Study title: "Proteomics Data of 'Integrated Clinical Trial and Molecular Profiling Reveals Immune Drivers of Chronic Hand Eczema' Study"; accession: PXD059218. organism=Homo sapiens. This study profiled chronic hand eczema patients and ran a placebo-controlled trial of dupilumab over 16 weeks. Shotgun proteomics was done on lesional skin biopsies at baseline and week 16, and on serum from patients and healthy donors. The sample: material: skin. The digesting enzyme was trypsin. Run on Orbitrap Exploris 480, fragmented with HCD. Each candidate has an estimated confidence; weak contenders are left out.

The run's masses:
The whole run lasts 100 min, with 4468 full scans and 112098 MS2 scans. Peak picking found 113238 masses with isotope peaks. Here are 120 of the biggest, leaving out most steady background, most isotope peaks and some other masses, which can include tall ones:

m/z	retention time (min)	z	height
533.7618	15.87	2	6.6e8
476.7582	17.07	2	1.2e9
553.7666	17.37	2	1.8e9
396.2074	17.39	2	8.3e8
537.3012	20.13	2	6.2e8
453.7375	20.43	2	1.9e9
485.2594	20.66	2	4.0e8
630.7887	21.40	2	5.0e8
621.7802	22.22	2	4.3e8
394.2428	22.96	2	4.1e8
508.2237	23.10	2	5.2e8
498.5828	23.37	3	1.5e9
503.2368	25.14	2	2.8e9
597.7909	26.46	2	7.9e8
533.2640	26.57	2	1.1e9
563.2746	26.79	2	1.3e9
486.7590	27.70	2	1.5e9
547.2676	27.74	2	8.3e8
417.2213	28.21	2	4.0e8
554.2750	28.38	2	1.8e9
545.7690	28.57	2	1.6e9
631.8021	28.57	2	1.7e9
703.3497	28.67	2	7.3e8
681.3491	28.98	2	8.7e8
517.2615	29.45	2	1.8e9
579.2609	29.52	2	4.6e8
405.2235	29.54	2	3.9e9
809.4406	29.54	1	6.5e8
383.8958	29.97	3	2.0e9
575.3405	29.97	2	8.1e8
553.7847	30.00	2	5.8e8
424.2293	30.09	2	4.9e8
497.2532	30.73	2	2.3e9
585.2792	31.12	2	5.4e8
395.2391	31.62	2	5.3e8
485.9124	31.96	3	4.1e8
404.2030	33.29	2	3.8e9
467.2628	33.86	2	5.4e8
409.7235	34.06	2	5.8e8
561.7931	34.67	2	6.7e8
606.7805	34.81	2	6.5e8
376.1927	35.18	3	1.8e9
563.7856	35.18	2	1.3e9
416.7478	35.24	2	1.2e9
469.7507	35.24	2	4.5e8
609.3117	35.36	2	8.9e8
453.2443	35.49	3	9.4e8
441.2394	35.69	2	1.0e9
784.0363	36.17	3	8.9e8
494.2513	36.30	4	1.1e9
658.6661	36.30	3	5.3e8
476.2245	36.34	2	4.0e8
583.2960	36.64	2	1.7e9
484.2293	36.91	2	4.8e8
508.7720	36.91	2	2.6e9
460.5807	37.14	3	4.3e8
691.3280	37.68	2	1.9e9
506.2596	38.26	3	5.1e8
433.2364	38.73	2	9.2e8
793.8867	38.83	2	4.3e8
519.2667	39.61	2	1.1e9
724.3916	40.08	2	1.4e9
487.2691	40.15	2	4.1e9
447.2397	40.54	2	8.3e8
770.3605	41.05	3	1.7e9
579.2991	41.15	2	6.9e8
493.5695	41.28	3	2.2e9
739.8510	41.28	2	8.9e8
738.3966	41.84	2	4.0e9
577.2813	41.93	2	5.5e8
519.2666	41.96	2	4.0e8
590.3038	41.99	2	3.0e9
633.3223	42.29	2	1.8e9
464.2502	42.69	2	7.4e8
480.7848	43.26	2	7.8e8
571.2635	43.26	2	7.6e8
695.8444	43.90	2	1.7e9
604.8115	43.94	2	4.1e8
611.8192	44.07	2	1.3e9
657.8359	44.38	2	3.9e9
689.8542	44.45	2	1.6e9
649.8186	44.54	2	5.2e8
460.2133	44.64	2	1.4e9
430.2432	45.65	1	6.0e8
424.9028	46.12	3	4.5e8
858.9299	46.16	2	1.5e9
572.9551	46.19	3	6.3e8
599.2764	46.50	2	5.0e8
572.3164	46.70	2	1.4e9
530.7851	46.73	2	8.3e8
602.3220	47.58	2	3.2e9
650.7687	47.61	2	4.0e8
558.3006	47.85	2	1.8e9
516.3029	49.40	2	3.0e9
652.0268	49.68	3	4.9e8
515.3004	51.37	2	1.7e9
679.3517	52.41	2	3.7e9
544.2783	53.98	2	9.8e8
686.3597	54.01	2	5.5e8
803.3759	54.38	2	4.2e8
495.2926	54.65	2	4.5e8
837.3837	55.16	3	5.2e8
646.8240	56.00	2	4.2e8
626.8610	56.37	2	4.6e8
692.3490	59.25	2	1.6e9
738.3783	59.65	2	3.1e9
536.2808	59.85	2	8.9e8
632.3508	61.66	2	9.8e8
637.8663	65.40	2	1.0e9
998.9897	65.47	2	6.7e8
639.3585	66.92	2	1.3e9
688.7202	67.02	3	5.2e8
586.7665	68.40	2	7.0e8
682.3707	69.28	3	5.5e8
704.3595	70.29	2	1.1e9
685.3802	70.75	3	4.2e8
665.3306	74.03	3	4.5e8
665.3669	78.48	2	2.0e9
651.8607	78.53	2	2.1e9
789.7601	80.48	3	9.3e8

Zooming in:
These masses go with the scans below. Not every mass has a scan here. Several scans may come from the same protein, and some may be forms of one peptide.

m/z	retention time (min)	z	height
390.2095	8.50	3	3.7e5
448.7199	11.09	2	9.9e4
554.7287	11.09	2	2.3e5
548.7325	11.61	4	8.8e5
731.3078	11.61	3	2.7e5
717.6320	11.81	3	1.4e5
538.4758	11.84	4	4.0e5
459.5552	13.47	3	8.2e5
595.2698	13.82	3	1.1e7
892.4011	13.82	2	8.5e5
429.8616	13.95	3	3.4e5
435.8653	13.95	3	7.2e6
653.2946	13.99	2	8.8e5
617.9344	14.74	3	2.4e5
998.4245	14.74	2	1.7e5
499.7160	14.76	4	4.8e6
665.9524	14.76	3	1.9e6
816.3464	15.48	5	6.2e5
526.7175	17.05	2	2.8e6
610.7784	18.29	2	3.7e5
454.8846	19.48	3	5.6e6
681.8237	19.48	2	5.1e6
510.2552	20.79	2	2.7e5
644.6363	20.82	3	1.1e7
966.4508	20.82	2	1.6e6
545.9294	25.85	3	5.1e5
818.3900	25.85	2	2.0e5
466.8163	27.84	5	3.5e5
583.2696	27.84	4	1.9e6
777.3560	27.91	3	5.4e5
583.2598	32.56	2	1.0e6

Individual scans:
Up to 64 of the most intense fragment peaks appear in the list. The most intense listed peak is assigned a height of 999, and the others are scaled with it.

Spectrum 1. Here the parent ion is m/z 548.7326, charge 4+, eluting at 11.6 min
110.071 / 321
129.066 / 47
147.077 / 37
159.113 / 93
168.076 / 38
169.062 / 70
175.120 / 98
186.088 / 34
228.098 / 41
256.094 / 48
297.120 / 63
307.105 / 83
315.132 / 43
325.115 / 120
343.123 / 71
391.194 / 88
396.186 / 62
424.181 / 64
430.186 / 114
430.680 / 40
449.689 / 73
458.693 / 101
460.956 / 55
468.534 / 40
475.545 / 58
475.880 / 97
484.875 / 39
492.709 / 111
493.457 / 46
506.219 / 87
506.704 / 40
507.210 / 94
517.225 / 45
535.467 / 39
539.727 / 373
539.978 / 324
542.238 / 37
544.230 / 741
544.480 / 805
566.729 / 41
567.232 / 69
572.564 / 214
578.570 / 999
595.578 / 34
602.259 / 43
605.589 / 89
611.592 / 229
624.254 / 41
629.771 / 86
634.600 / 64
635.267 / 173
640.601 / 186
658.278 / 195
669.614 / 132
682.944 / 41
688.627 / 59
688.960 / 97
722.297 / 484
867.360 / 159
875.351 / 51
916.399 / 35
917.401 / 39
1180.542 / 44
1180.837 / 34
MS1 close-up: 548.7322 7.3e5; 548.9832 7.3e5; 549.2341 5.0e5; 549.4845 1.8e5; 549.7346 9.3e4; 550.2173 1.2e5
Assigned peaks:
175.120 → y1 +R
391.194 → y3 +SE
506.219 → y4 +D
635.267 → y5 +E
722.297 → y6 +S
430.186 → y7²⁺ +H
458.693 → y8²⁺ +G
566.729 → y10²⁺ +SE
624.254 → y11²⁺ +D
468.534 → y12³⁺ +R
867.360 → y15²⁺ +SQD
578.570 → y15³⁺
611.592 → y16³⁺ +V
640.601 → y17³⁺ +S
669.614 → y18³⁺ +S
688.627 → y19³⁺ +G
186.088 → b2 +QG
449.689 → y8-H2O²⁺
168.076 → b2-H2O
169.062 → b2-NH3
256.094 → b3-NH3
343.123 → b4-NH3
629.771 → b12-H2O²⁺
658.278 → b13-H2O²⁺
544.230 → p-H2O⁴⁺
544.480 → p-NH3⁴⁺
110.071 → imm. H
688.960 → y19³⁺+i
Matches: {"QGSSVSQDRDSEGHSEDSER": "99%"}

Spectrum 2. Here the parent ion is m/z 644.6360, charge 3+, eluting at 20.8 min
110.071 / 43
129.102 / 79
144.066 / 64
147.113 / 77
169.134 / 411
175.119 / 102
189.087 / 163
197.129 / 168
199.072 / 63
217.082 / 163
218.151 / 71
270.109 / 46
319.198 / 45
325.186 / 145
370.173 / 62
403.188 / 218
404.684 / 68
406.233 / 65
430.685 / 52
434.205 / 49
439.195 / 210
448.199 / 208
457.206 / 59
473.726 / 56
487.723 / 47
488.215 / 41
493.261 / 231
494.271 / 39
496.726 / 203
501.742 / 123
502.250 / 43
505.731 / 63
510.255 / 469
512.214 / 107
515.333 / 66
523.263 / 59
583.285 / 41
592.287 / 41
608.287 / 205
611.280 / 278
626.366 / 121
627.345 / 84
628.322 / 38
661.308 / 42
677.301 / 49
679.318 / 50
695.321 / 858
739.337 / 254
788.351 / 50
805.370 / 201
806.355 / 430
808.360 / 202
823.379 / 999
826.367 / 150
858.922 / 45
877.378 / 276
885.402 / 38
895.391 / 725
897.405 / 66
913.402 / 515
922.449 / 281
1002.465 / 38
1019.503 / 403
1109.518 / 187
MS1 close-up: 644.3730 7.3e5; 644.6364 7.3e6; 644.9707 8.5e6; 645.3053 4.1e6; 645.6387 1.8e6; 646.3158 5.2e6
Assigned peaks:
147.113 → y1 +K
218.151 → y2 +A
319.198 → y3 +T
406.233 → y4 +S
493.261 → y5 +S
608.287 → y6 +D
695.321 → y7 +S
823.379 → y8 +Q
922.449 → y9 +V
1019.503 → y10 +P
510.255 → y10²⁺
217.082 → b2 +DT
512.214 → b5 +ASH
611.280 → b6 +V
739.337 → b7 +Q
370.173 → b7²⁺
826.367 → b8 +S
913.402 → b9 +S
457.206 → b9²⁺
505.731 → b10²⁺ +P
1109.518 → b11 +V
129.102 → y1-H2O
805.370 → y8-H2O
806.355 → y8-NH3
403.188 → y8-H2O²⁺
501.742 → y10-NH3²⁺
199.072 → b2-H2O
270.109 → b3-H2O
808.360 → b8-H2O
404.684 → b8-H2O²⁺
895.391 → b9-H2O
448.199 → b9-H2O²⁺
496.726 → b10-H2O²⁺
189.087 → a2
583.285 → a6
885.402 → a9
169.134 → internal PV-CO
197.129 → internal PV
325.186 → internal PVQ
110.071 → imm. H
Matches: {"DTASHVQSSPVQSDSSTAK": "99%"}

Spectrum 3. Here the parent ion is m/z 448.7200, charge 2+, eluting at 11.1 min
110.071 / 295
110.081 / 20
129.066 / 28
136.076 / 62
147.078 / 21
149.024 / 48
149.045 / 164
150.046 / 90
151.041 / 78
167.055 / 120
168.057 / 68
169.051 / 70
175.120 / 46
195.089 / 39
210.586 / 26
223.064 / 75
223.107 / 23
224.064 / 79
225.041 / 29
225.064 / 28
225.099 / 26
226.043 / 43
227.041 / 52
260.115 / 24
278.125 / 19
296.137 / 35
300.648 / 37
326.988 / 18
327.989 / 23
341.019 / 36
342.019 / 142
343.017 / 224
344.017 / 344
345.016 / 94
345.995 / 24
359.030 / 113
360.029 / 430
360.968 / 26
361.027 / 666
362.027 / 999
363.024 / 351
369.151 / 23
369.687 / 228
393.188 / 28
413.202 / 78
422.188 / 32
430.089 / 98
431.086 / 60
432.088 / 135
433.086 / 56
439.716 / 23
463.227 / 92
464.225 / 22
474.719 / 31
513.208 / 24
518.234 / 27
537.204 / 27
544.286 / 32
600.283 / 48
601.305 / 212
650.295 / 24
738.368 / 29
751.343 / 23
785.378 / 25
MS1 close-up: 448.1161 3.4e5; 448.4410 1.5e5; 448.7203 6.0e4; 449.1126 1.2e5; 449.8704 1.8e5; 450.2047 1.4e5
Assigned peaks:
175.120 → y1 +R
544.286 → y5
601.305 → y6 +G
738.368 → y7 +H
369.687 → y7²⁺
413.202 → y8²⁺ +S
296.137 → b3 +ASH
278.125 → b3-H2O
439.716 → p-H2O²⁺
110.071 → imm. H
Matches: {"ASHGQSGPR": "80%"}

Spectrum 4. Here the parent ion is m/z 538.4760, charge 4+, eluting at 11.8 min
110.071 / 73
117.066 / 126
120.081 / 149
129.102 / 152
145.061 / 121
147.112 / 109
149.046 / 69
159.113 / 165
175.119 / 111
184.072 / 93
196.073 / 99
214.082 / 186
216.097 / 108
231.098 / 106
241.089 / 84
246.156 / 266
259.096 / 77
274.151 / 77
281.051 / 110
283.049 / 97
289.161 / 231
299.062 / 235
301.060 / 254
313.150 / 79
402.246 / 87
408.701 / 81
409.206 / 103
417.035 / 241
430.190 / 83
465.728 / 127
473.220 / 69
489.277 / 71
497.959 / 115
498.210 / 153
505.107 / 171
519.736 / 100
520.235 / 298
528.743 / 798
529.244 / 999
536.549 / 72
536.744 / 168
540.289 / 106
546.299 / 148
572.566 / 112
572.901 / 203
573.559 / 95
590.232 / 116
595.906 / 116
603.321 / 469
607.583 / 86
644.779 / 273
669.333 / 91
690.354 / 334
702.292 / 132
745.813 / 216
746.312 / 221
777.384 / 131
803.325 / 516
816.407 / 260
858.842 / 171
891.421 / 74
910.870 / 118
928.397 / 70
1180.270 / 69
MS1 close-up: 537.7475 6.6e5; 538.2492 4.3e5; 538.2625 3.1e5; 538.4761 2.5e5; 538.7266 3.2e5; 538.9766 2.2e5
Assigned peaks:
175.119 → y1 +R
274.151 → y4²⁺ +SER
536.744 → y9²⁺
644.779 → y11²⁺ +SE
430.190 → y11³⁺
702.292 → y12²⁺ +D
745.813 → y13²⁺ +S
803.325 → y14²⁺ +D
910.870 → y16²⁺ +SQ
607.583 → y16³⁺
145.061 → b2 +GS
858.842 → y15-NH3²⁺
214.082 → b3-H2O
313.150 → b4-H2O
117.066 → a2
110.071 → imm. H
746.312 → y13²⁺+i
Matches: {"GSSVSQDSDSEGHSEDSERR": "90%"}

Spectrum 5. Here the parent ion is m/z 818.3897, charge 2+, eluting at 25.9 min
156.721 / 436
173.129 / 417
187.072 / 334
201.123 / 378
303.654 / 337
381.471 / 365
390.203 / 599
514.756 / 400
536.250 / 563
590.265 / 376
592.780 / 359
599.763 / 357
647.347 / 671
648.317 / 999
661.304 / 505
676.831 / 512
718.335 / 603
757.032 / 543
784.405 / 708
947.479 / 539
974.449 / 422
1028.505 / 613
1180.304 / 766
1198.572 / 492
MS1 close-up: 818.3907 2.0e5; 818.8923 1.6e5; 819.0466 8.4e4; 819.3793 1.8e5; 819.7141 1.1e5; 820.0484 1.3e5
Assigned peaks:
390.203 → y3 +QSR
647.347 → y6 +SGI
784.405 → y7 +H
947.479 → y8 +Y
718.335 → y13²⁺
201.123 → b2 +SL
173.129 → a2
Matches: {"SLSQDSAYHSGIQSR": "90%"}

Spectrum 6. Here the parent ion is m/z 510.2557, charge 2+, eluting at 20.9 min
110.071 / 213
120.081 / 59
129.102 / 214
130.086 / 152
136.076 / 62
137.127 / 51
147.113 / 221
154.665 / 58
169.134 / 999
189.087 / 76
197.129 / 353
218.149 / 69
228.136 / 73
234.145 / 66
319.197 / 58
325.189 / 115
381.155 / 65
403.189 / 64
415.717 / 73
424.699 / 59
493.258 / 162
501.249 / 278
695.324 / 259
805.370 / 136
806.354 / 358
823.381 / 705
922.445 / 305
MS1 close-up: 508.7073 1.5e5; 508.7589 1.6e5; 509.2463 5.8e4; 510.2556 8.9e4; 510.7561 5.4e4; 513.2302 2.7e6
Relative to scan 2, this peptide measures about 912.39 Da lighter. The peaks in common include scan 2's y1, y2, y3, y5, y7, y8 and y9. Moved by the same mass: scan 2's b11 to 197.129 (b2 here).
Assigned peaks:
147.113 → y1 +K
218.149 → y2 +A
319.197 → y3 +T
493.258 → y5 +SS
695.324 → y7 +SD
823.381 → y8 +Q
922.445 → y9 +V
197.129 → b2 +PV
325.189 → b3 +Q
129.102 → y1-H2O
130.086 → y1-NH3
805.370 → y8-H2O
806.354 → y8-NH3
403.189 → y8-H2O²⁺
169.134 → a2
501.249 → p-H2O²⁺
189.087 → internal ST
228.136 → internal VQ
Matches: {"PVQSDSSTAK": "99%"}

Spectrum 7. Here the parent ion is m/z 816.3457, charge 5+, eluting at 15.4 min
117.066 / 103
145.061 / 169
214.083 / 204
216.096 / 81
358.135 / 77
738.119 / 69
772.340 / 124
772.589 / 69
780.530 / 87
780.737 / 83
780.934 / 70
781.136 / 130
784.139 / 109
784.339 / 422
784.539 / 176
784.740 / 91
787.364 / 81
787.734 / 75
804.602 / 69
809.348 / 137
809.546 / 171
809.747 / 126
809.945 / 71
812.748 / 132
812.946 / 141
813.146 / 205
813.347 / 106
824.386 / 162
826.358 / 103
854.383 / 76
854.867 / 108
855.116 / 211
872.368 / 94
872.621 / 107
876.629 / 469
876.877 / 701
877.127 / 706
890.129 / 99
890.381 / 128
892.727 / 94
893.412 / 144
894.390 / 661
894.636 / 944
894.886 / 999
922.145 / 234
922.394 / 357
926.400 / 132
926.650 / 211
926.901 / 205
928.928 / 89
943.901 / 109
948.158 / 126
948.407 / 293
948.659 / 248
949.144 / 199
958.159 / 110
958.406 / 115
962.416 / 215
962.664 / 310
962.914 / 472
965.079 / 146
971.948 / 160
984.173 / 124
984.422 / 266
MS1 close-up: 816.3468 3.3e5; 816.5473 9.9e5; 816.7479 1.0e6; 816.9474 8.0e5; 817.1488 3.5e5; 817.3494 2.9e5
Assigned peaks:
824.386 → y15²⁺
971.948 → y18²⁺ +SAH
145.061 → b2 +GS
787.364 → y14-NH3²⁺
214.083 → b3-H2O
358.135 → b5-H2O
117.066 → a2
812.748 → p-H2O⁵⁺
812.946 → p-NH3⁵⁺
813.146 → p-NH3⁵⁺+i
813.347 → p-NH3⁵⁺+2i
Matches: {"GSSGSQASDSEGHSEDSDTQSVSAHGQAGPHQQSHQESTR": "60%"}

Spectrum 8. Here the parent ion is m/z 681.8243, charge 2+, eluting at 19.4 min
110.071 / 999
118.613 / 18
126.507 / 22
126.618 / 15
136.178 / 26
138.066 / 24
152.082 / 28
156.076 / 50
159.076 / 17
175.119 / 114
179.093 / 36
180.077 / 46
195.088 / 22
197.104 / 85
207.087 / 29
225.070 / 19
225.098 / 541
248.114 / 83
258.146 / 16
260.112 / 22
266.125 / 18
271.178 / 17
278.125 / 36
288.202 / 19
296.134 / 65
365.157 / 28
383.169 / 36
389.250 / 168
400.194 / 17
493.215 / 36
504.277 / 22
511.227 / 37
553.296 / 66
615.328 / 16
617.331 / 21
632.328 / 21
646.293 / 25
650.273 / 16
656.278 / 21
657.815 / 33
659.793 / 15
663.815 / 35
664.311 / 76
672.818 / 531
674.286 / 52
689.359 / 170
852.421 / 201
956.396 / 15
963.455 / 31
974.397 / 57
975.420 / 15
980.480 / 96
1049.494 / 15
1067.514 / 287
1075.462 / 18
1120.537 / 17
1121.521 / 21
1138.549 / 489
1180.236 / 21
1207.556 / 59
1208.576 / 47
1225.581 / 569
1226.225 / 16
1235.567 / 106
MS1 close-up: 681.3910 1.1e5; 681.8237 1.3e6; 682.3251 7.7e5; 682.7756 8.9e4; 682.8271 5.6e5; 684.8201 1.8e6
Assigned peaks:
175.119 → y1 +R
288.202 → y2 +I
389.250 → y3 +T
504.277 → y4 +D
689.359 → y6 +GQ
852.421 → y7 +Y
980.480 → y8 +Q
1067.514 → y9 +S
1138.549 → y10 +A
1225.581 → y11 +S
225.098 → b2 +HS
296.134 → b3 +A
383.169 → b4 +S
511.227 → b5 +Q
674.286 → b6 +Y
974.397 → b9 +GQD
271.178 → y2-NH3
963.455 → y8-NH3
1049.494 → y9-H2O
1120.537 → y10-H2O
1121.521 → y10-NH3
207.087 → b2-H2O
278.125 → b3-H2O
365.157 → b4-H2O
493.215 → b5-H2O
656.278 → b6-H2O
197.104 → a2
646.293 → a6
672.818 → p-H2O²⁺
159.076 → internal SA
110.071 → imm. H
Matches: {"HSASQYGQDTIR": "99%"}

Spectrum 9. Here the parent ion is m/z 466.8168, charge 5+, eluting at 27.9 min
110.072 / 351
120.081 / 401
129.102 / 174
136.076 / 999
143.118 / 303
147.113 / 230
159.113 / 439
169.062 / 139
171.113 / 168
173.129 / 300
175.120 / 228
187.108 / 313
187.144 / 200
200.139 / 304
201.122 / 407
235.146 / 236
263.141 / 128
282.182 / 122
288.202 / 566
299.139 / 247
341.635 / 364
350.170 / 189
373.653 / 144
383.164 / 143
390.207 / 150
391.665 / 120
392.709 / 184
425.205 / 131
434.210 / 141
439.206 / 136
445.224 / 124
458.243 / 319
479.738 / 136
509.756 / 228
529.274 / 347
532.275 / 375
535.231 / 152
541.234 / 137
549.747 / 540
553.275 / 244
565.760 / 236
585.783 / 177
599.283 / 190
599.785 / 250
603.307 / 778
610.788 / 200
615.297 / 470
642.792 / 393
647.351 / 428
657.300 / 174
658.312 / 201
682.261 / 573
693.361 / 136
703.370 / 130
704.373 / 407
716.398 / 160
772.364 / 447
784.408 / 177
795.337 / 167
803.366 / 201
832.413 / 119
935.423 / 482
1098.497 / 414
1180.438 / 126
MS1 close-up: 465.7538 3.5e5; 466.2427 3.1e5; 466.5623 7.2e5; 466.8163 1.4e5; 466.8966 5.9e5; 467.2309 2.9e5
Relative to scan 5, this peptide measures about 694.28 Da heavier. The peaks in common include that scan's y3, y6 and y7.
Assigned peaks:
175.120 → y1 +R
390.207 → y3 +QS
647.351 → y6 +SGI
784.408 → y7 +H
392.709 → y7²⁺
509.756 → y9²⁺ +AY
553.275 → y10²⁺ +S
610.788 → y11²⁺ +D
391.665 → b7²⁺
299.139 → b8³⁺ +L
439.206 → b8-H2O²⁺
110.072 → imm. H
120.081 → imm. F
136.076 → imm. Y
Matches: {"EHGHFSSLSQDSAYHSGIQSR": "99%"}

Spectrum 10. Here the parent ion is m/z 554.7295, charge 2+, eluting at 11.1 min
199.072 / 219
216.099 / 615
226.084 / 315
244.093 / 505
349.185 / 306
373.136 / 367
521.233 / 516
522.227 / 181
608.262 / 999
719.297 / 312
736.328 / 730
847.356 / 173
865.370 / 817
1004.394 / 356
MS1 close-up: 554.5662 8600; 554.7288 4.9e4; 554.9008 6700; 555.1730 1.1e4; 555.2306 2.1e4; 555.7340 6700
Assigned peaks:
349.185 → y3 +SSR
521.233 → y5 +GD
608.262 → y6 +S
736.328 → y7 +Q
865.370 → y8 +E
244.093 → b2 +NE
373.136 → b3 +E
719.297 → y7-NH3
847.356 → y8-H2O
226.084 → b2-H2O
216.099 → a2
Matches: {"NEEQSGDSSR": "99%"}

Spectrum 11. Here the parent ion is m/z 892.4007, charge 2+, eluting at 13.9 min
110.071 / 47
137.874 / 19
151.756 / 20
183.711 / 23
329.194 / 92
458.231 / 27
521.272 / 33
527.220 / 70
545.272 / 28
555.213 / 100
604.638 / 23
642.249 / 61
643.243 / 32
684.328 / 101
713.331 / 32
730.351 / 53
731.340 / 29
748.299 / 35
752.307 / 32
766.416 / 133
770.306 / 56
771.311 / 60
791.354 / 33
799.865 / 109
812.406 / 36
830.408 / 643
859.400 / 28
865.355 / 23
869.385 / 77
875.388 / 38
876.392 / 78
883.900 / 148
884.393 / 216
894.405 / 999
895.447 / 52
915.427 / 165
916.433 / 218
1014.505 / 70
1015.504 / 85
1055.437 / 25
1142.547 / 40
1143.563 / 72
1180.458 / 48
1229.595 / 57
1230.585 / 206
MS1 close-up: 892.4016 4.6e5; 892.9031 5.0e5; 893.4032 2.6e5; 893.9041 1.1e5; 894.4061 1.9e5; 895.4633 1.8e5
Assigned peaks:
329.194 → y3 +GPR
458.231 → y4 +E
545.272 → y5 +S
730.351 → y7 +GQ
915.427 → y9 +GQ
1014.505 → y10 +V
1142.547 → y11 +Q
1229.595 → y12 +S
555.213 → b6
642.249 → b7 +S
770.306 → b8 +Q
869.385 → b9 +V
713.331 → y7-NH3
752.307 → b8-H2O
748.299 → b16-NH3²⁺
527.220 → a6
883.900 → p-NH3²⁺
110.071 → imm. H
1015.504 → y10+i
Matches: {"ADSSGHSQVGQGQSEGPR": "90%"}

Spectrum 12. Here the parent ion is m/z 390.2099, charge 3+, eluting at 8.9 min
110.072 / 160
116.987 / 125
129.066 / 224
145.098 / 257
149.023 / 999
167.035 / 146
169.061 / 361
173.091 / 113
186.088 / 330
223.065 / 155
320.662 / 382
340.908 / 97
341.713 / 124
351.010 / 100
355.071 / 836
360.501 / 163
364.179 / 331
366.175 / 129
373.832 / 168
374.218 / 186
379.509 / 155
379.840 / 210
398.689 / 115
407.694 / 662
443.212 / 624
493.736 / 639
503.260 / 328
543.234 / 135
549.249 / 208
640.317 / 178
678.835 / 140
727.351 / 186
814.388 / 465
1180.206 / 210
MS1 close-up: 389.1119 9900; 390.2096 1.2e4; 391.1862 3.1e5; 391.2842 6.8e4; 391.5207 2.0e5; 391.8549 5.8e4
Assigned peaks:
374.218 → y3 +QAR
503.260 → y4 +E
640.317 → y5 +H
320.662 → y5²⁺
110.072 → imm. H
Matches: {"QRSRHEQAR selected as M+1": "65%"}

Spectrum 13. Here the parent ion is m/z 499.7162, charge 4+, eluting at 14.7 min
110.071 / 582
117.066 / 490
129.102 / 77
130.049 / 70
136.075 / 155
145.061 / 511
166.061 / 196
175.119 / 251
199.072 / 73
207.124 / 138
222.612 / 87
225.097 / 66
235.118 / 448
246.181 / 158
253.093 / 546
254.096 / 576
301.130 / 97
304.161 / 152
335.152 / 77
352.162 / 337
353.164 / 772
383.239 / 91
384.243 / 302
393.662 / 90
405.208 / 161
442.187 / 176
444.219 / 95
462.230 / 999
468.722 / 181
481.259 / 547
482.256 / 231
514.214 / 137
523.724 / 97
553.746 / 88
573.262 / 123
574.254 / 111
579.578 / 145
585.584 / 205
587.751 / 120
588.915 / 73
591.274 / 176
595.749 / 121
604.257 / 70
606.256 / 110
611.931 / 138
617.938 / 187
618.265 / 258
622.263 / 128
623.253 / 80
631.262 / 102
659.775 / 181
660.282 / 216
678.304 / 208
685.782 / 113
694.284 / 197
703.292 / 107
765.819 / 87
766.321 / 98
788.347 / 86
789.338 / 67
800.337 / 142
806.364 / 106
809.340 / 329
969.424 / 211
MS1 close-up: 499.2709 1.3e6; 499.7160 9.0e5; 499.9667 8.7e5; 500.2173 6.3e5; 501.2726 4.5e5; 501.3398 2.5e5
Assigned peaks:
175.119 → y1 +R
304.161 → y2 +E
405.208 → y3 +T
462.230 → y4 +G
591.274 → y5 +E
678.304 → y6 +S
806.364 → y7 +Q
969.424 → y8 +Y
553.746 → y9²⁺ +H
765.819 → y13²⁺
809.340 → y14²⁺ +S
585.584 → y15³⁺ +H
617.938 → y16³⁺ +P
145.061 → b2 +GS
514.214 → b10²⁺
595.749 → b11²⁺ +Y
659.775 → b12²⁺ +Q
703.292 → b13²⁺ +S
444.219 → y4-H2O
222.612 → y4-H2O²⁺
573.262 → y5-H2O
788.347 → y7-H2O
789.338 → y7-NH3
800.337 → y14-H2O²⁺
622.263 → b7-H2O
694.284 → b13-H2O²⁺
117.066 → a2
207.124 → internal PH-CO
225.097 → internal HS
235.118 → internal PH
301.130 → internal YH
110.071 → imm. H
136.075 → imm. Y
660.282 → b12²⁺+i
766.321 → y13²⁺+i
Matches: {"GSPHSSSSYHYQSEGTER": "99%"}

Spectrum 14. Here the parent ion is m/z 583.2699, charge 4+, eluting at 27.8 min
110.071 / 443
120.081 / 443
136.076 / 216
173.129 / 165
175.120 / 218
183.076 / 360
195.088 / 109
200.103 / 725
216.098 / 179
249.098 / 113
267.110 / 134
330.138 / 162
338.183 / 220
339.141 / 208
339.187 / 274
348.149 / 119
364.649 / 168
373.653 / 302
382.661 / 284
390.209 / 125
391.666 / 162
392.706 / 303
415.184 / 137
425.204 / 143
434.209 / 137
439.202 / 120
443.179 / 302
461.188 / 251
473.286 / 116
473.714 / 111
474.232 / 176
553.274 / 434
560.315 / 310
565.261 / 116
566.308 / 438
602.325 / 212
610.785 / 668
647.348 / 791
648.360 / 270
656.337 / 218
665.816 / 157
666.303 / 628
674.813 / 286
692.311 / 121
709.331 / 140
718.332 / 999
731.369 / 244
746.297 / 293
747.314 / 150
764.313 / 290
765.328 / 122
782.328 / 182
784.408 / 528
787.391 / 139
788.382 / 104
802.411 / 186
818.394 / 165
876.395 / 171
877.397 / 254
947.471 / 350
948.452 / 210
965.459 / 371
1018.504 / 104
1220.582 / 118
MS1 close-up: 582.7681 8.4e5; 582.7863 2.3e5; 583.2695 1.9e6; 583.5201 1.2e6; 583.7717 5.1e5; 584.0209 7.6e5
The same neutral mass as scan 9, at another charge and at about the same time. Recurring here: scan 9's b7²⁺, y1, y3, y6, y7, y7²⁺, y10²⁺ and y11²⁺.
Assigned peaks:
175.120 → y1 +R
390.209 → y3 +QS
560.315 → y5 +GI
647.348 → y6 +S
784.408 → y7 +H
392.706 → y7²⁺
947.471 → y8 +Y
474.232 → y8²⁺
1018.504 → y9 +A
553.274 → y10²⁺ +S
1220.582 → y11 +D
610.785 → y11²⁺
674.813 → y12²⁺ +Q
718.332 → y13²⁺ +S
818.394 → y15²⁺ +SL
267.110 → b2 +EH
461.188 → b4 +GH
348.149 → b6²⁺ +FS
782.328 → b7 +S
391.666 → b7²⁺
692.311 → b13²⁺
665.816 → y12-H2O²⁺
666.303 → y12-NH3²⁺
709.331 → y13-H2O²⁺
249.098 → b2-H2O
443.179 → b4-H2O
339.141 → b6-H2O²⁺
764.313 → b7-H2O
382.661 → b7-H2O²⁺
877.397 → b8-H2O
439.202 → b8-H2O²⁺
765.328 → b14-NH3²⁺
195.088 → internal HG
216.098 → internal SQ
110.071 → imm. H
120.081 → imm. F
136.076 → imm. Y
Matches: {"EHGHFSSLSQDSAYHSGIQSR": "99%"}

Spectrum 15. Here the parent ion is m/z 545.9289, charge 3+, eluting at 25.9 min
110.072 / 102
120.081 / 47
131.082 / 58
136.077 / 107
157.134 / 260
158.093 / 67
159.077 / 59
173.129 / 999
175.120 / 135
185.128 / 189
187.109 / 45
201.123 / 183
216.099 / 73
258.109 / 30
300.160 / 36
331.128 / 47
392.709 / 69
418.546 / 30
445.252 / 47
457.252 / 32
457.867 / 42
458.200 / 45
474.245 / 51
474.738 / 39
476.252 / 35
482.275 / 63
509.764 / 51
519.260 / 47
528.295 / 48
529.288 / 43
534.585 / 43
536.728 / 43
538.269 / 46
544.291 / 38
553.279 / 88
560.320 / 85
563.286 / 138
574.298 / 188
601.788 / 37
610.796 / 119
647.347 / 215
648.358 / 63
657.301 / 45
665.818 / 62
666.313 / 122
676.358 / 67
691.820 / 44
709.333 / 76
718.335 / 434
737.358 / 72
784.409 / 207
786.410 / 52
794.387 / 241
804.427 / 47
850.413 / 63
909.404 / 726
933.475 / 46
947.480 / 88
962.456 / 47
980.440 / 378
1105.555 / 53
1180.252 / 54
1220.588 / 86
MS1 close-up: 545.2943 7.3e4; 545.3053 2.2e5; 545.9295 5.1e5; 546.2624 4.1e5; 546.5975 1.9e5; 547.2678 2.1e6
The same neutral mass as scan 5, at another charge and at about the same time. Shared peaks include scan 5's b2, y6, y7, y8 and y13²⁺.
Assigned peaks:
175.120 → y1 +R
560.320 → y5
647.347 → y6 +S
784.409 → y7 +H
392.709 → y7²⁺
947.480 → y8 +Y
474.245 → y8²⁺
509.764 → y9²⁺ +A
1105.555 → y10 +S
553.279 → y10²⁺
1220.588 → y11 +D
610.796 → y11²⁺
718.335 → y13²⁺ +SQ
201.123 → b2 +SL
158.093 → y1-NH3
601.788 → y11-H2O²⁺
665.818 → y12-H2O²⁺
666.313 → y12-NH3²⁺
709.333 → y13-H2O²⁺
173.129 → a2
131.082 → internal SA-CO
159.077 → internal SA
216.099 → internal SQ
331.128 → internal SQD
110.072 → imm. H
136.077 → imm. Y
Matches: {"SLSQDSAYHSGIQSR": "99%"}

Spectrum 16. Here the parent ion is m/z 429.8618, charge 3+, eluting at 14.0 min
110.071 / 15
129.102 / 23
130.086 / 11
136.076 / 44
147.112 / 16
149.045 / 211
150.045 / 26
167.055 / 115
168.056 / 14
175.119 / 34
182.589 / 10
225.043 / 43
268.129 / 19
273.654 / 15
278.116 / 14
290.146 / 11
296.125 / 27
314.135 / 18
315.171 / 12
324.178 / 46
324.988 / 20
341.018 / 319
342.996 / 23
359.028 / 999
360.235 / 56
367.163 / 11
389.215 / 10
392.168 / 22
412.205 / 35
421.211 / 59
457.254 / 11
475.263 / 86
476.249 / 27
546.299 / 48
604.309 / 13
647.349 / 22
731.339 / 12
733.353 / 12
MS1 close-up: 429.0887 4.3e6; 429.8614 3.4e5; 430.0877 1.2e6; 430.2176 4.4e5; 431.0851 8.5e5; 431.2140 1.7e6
Assigned peaks:
175.119 → y1 +R
290.146 → y2 +D
389.215 → y3 +V
476.249 → y4 +S
604.309 → y5 +Q
733.353 → y6 +E
392.168 → b4
278.116 → b5²⁺ +Y
110.071 → imm. H
136.076 → imm. Y
Matches: {"QGS(-h2o)HYEQSVDR": "35%"}

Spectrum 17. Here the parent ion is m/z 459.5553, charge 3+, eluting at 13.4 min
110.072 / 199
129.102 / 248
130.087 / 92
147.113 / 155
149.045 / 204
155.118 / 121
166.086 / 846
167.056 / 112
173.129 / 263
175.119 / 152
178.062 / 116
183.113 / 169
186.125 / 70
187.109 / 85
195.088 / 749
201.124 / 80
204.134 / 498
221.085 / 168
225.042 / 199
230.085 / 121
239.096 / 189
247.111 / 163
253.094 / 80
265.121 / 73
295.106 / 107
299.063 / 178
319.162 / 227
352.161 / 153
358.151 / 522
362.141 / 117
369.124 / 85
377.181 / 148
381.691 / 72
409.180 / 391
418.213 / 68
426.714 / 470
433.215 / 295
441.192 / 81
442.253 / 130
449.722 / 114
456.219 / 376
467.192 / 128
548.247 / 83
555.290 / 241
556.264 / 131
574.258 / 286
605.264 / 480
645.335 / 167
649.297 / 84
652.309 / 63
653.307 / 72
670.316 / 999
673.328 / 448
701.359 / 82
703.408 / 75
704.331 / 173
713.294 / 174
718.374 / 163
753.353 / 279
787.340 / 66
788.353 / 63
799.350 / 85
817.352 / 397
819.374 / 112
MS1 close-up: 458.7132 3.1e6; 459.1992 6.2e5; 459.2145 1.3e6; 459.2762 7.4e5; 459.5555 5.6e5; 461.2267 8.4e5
Assigned peaks:
175.119 → y1 +R
433.215 → y4 +SGN
548.247 → y5 +D
605.264 → y6 +G
704.331 → y7 +V
574.258 → b5
673.328 → b6 +V
645.335 → a6
Matches: {"RQDSSVVGDSGNR": "90%"}
Apparently also in the isolation window: VM(ox)DVHDGK [z=2] - y1 147.113, y2 204.134, b2 247.111, y3 319.162, y4 456.219, y5 555.290, y6 670.316, b6 713.294, y7 817.352

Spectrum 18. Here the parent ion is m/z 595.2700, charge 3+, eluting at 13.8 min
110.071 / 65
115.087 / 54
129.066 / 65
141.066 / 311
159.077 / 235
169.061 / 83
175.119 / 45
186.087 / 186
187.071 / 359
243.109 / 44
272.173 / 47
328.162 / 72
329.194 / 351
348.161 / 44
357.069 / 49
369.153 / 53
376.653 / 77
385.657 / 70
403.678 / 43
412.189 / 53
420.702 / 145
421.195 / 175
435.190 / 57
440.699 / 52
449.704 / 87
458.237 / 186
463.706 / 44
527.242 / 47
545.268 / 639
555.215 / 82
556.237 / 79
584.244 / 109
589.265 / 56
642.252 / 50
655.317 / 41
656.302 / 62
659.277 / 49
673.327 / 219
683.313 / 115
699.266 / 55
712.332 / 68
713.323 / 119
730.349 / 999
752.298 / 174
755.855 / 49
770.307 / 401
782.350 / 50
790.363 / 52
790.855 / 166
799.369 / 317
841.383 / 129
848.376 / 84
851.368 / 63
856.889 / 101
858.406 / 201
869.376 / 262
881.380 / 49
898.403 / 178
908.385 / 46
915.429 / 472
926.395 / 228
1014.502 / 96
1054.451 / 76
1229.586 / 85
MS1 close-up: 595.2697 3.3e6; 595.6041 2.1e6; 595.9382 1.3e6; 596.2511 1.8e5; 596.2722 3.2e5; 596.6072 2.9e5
Same neutral mass as scan 11, in a different charge state and at about the same time. Shared peaks include scan 11's b9, y3, y4, y5, y7, y9, y10 and y12.
Assigned peaks:
175.119 → y1 +R
272.173 → y2 +P
329.194 → y3 +G
458.237 → y4 +E
545.268 → y5 +S
673.327 → y6 +Q
730.349 → y7 +G
858.406 → y8 +Q
915.429 → y9 +G
1014.502 → y10 +V
1229.586 → y12 +SQ
712.332 → y14²⁺ +GH
755.855 → y15²⁺ +S
799.369 → y16²⁺ +S
856.889 → y17²⁺ +D
187.071 → b2 +AD
555.215 → b6
642.252 → b7 +S
770.307 → b8 +Q
385.657 → b8²⁺
869.376 → b9 +V
435.190 → b9²⁺
926.395 → b10 +G
463.706 → b10²⁺
1054.451 → b11 +Q
556.237 → b12²⁺ +G
655.317 → y6-H2O
656.302 → y6-NH3
328.162 → y6-H2O²⁺
713.323 → y7-NH3
841.383 → y8-NH3
420.702 → y8-H2O²⁺
421.195 → y8-NH3²⁺
898.403 → y9-NH3
449.704 → y9-NH3²⁺
790.363 → y16-H2O²⁺
790.855 → y16-NH3²⁺
848.376 → y17-NH3²⁺
169.061 → b2-H2O
752.298 → b8-H2O
376.653 → b8-H2O²⁺
851.368 → b9-H2O
908.385 → b10-H2O
159.077 → a2
589.265 → p-H2O³⁺
186.087 → internal GQ
243.109 → internal GQG
369.153 → internal SSGH
110.071 → imm. H
Matches: {"ADSSGHSQVGQGQSEGPR": "99%"}

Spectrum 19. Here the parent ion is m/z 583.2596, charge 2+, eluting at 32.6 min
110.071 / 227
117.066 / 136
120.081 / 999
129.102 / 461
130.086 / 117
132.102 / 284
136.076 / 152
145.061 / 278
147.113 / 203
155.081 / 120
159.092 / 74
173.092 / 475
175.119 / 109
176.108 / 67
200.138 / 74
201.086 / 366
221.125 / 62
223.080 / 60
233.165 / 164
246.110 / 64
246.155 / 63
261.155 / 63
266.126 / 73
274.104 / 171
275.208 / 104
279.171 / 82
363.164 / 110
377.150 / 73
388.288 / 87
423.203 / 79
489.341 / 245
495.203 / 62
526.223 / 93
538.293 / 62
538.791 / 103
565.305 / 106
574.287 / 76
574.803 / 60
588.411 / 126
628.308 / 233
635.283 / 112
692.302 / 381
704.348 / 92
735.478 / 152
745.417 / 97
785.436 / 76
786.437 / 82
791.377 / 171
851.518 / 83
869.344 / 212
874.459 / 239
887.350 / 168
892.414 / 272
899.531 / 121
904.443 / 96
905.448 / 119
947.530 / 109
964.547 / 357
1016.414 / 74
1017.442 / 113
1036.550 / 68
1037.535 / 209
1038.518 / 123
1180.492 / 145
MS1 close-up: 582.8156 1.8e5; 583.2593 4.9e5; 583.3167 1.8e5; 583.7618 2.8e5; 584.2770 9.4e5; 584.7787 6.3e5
Assigned peaks:
132.102 → y1 +L
279.171 → y2 +F
791.377 → y8
892.414 → y9 +T
145.061 → b2 +SG
274.104 → b3 +E
887.350 → b10
869.344 → b10-H2O
1016.414 → b11-H2O
117.066 → a2
246.110 → a3
110.071 → imm. H
120.081 → imm. F
Matches: {"SGETSGHSGSFL": "99%"}

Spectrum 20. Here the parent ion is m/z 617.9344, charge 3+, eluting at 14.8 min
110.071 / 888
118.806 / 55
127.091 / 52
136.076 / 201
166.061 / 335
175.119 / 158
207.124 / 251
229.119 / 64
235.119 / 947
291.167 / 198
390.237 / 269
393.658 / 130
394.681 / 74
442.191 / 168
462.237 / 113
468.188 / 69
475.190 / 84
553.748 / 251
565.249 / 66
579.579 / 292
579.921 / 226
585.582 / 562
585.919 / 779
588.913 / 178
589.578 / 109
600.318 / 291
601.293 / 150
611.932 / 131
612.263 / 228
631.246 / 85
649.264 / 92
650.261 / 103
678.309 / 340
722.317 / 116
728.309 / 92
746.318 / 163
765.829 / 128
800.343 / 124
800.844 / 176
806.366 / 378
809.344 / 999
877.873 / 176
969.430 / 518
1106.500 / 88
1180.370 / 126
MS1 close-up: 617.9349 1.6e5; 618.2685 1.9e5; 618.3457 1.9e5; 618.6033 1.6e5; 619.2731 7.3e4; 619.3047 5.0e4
Against scan 13, this peptide measures about 144.05 Da lighter. The two peak together, so the shorter may have broken off the longer in the ion source. Recurring here: scan 13's y4, y6, y7, y8, y9²⁺, y13²⁺, y14²⁺ and y15³⁺. Shifted by that mass, divided by the ion's charge: scan 13's b10²⁺ to 442.191 (b8²⁺ here).
Assigned peaks:
175.119 → y1 +R
462.237 → y4 +GTE
678.309 → y6 +SE
806.366 → y7 +Q
969.430 → y8 +Y
1106.500 → y9 +H
553.748 → y9²⁺
722.317 → y12²⁺ +SSY
765.829 → y13²⁺ +S
809.344 → y14²⁺ +S
877.873 → y15²⁺ +H
585.582 → y15³⁺
235.119 → b2 +PH
746.318 → b7
442.191 → b8²⁺ +H
394.681 → y7-H2O²⁺
800.343 → y14-H2O²⁺
800.844 → y14-NH3²⁺
728.309 → b7-H2O
207.124 → a2
611.932 → p-H2O³⁺
612.263 → p-NH3³⁺
110.071 → imm. H
136.076 → imm. Y
585.919 → y15³⁺+i
Matches: {"PHSSSSYHYQSEGTER": "99%"}

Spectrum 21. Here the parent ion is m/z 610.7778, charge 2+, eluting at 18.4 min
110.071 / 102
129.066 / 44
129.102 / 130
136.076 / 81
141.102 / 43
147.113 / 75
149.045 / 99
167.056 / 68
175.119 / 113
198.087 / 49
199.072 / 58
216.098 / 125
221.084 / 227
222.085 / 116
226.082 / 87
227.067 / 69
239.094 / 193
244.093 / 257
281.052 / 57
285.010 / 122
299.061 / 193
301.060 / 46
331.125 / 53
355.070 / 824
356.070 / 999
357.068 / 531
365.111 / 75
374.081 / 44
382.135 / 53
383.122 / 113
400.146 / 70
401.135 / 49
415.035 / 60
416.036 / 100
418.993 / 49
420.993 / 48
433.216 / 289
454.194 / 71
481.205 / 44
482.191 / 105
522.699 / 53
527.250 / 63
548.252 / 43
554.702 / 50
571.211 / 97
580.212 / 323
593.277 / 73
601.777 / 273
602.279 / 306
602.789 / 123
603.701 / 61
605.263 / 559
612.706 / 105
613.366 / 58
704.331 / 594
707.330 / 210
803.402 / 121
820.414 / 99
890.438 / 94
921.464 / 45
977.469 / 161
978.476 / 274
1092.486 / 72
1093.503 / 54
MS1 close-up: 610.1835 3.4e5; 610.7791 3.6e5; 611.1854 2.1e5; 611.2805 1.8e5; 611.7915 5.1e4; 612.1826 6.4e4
Against scan 17, the neutral mass is about 156.10 Da lighter. Recurring here: that scan's y1, y4, y6 and y7.
Assigned peaks:
175.119 → y1 +R
433.216 → y4 +SGN
605.263 → y6 +GD
704.331 → y7 +V
803.402 → y8 +V
890.438 → y9 +S
977.469 → y10 +S
1092.486 → y11 +D
244.093 → b2 +QD
331.125 → b3 +S
226.082 → b2-H2O
227.067 → b2-NH3
400.146 → b4-H2O
401.135 → b4-NH3
216.098 → a2
601.777 → p-H2O²⁺
602.279 → p-H2O²⁺+i
Matches: {"QDSSVVGDSGNR": "99%"}

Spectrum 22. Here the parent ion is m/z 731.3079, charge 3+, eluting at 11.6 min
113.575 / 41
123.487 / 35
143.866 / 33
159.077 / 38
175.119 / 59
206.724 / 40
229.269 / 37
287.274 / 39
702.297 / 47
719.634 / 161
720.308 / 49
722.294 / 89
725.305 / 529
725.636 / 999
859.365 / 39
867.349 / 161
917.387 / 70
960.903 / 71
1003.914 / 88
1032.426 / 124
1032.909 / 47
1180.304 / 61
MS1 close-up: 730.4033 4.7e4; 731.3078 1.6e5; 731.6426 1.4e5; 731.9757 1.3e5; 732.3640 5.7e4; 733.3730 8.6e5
Same neutral mass as scan 1, in a different charge state and at about the same time. Shared peaks include that scan's y1, y6 and y15²⁺.
Assigned peaks:
175.119 → y1 +R
722.294 → y6
859.365 → y7 +H
702.297 → y12²⁺
867.349 → y15²⁺ +SQD
1003.914 → y18²⁺ +SSV
1032.426 → y19²⁺ +G
725.305 → p-H2O³⁺
725.636 → p-NH3³⁺
Matches: {"QGSSVSQDRDSEGHSEDSER": "90%"}

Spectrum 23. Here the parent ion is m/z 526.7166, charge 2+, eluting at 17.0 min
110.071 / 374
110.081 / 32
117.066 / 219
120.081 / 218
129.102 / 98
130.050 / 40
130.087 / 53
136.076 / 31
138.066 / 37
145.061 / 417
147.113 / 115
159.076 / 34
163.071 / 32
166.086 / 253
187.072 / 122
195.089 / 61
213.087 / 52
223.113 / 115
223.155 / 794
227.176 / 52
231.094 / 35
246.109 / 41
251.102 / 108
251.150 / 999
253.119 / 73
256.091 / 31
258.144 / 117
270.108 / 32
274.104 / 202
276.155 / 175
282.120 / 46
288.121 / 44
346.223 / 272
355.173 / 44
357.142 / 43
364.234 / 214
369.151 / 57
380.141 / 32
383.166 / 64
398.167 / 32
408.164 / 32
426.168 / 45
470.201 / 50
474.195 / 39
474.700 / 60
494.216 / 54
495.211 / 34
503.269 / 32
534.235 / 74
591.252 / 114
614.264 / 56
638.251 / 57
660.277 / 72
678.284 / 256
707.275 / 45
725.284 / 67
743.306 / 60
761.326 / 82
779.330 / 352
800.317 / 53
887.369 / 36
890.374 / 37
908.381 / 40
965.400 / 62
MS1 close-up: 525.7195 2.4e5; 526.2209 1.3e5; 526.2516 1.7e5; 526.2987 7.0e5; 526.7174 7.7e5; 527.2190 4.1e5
Against scan 19, this peptide measures about 113.09 Da lighter. Recurring here: that scan's b2 and b3. Shifted by that mass: scan 19's y2 to 166.086 (y1 here), y8 to 678.284 (y7 here), y9 to 779.330 (y8 here).
Assigned peaks:
166.086 → y1 +F
253.119 → y2 +S
534.235 → y5 +HSG
591.252 → y6 +G
678.284 → y7 +S
779.330 → y8 +T
908.381 → y9 +E
965.400 → y10 +G
145.061 → b2 +SG
274.104 → b3 +E
743.306 → b8
800.317 → b9 +G
660.277 → y7-H2O
761.326 → y8-H2O
890.374 → y9-H2O
474.195 → y10-H2O²⁺
256.091 → b3-H2O
357.142 → b4-H2O
638.251 → b7-H2O
725.284 → b8-H2O
117.066 → a2
246.109 → a3
159.076 → internal GE-CO
187.072 → internal GE
195.089 → internal GH
270.108 → internal GET-H2O
282.120 → internal SGH
288.121 → internal GET
369.151 → internal SGHS
383.166 → internal TSGH
110.071 → imm. H
120.081 → imm. F
Matches: {"SGETSGHSGSF": "99%"}

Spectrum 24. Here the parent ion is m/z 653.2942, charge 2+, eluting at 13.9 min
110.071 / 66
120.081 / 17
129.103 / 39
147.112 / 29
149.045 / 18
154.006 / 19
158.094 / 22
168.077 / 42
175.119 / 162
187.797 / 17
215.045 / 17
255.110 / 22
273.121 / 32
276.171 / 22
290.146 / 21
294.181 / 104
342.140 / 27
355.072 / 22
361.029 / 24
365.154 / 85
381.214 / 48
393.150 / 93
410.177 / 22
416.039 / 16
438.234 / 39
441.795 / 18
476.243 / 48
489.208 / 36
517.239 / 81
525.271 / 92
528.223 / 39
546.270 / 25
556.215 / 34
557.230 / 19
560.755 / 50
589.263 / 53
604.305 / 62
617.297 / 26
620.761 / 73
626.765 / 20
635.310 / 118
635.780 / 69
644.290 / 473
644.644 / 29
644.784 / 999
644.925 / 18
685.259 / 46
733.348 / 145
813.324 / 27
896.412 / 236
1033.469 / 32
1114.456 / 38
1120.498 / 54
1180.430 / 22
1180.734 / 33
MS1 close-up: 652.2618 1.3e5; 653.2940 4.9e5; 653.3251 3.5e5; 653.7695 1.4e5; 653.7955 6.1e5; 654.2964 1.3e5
Assigned peaks:
175.119 → y1 +R
290.146 → y2 +D
476.243 → y4 +SV
604.305 → y5 +Q
733.348 → y6 +E
896.412 → y7 +Y
1033.469 → y8 +H
517.239 → y8²⁺
1120.498 → y9 +S
560.755 → y9²⁺
589.263 → y10²⁺ +G
273.121 → b3 +QGS
410.177 → b4 +H
168.077 → b2-H2O
255.110 → b3-H2O
393.150 → b4-NH3
556.215 → b5-NH3
685.259 → b6-NH3
557.230 → b10-H2O²⁺
158.094 → a2
644.290 → p-H2O²⁺
644.784 → p-NH3²⁺
110.071 → imm. H
Matches: {"QGSHYEQSVDR": "99%"}

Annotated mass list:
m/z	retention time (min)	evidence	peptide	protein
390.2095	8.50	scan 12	QRSRHEQAR selected as M+1 (uncertain)	FLG, if the peptide is right
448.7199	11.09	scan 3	ASHGQSGPR (uncertain)	FLG, if the peptide is right
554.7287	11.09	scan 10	NEEQSGDSSR	FLG
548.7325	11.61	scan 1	QGSSVSQDRDSEGHSEDSER	FLG
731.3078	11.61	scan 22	QGSSVSQDRDSEGHSEDSER	FLG
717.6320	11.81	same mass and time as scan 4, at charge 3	GSSVSQDSDSEGHSEDSERR	FLG
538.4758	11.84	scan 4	GSSVSQDSDSEGHSEDSERR	FLG
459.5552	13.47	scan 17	RQDSSVVGDSGNR	FLG
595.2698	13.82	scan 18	ADSSGHSQVGQGQSEGPR	FLG
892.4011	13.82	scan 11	ADSSGHSQVGQGQSEGPR	FLG
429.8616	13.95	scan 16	QGS(-h2o)HYEQSVDR (only a guess)	FLG, if the peptide is right
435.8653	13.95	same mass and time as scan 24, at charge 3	QGSHYEQSVDR	FLG
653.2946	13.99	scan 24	QGSHYEQSVDR	FLG
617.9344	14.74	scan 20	PHSSSSYHYQSEGTER	FLG
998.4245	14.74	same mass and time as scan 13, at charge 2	GSPHSSSSYHYQSEGTER	FLG
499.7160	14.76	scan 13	GSPHSSSSYHYQSEGTER	FLG
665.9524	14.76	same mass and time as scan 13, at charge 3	GSPHSSSSYHYQSEGTER	FLG
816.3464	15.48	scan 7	GSSGSQASDSEGHSEDSDTQSVSAHGQAGPHQQSHQESTR (uncertain)	FLG, if the peptide is right
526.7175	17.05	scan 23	SGETSGHSGSF	FLG
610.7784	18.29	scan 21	QDSSVVGDSGNR	FLG
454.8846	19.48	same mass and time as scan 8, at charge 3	HSASQYGQDTIR	FLG
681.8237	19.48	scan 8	HSASQYGQDTIR	FLG
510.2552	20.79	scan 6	PVQSDSSTAK	FLG
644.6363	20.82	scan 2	DTASHVQSSPVQSDSSTAK	FLG
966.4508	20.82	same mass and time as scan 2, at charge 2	DTASHVQSSPVQSDSSTAK	FLG
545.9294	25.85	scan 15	SLSQDSAYHSGIQSR	FLG
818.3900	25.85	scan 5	SLSQDSAYHSGIQSR	FLG
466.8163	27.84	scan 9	EHGHFSSLSQDSAYHSGIQSR	FLG
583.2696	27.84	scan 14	EHGHFSSLSQDSAYHSGIQSR	FLG
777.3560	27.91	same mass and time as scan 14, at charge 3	EHGHFSSLSQDSAYHSGIQSR	FLG
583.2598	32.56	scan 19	SGETSGHSGSFL	FLG

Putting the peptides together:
- Scans 1, 2, 4, 5, 6, 8, 9, 10, 11, 13, 14, 15, 17, 18, 19, 20, 21, 22, 23 and 24: 16 peptides of Filaggrin (FLG, P20930). These scans cover residues 1590-1609, 1700-1712, 2240-2259, 2541-2558, 2728-2739, 3100-3111, 3167-3176, 3446-3456 and 3908-3965 of its 4061 residues. Scans 3, 7, 12 and 16 may belong here too.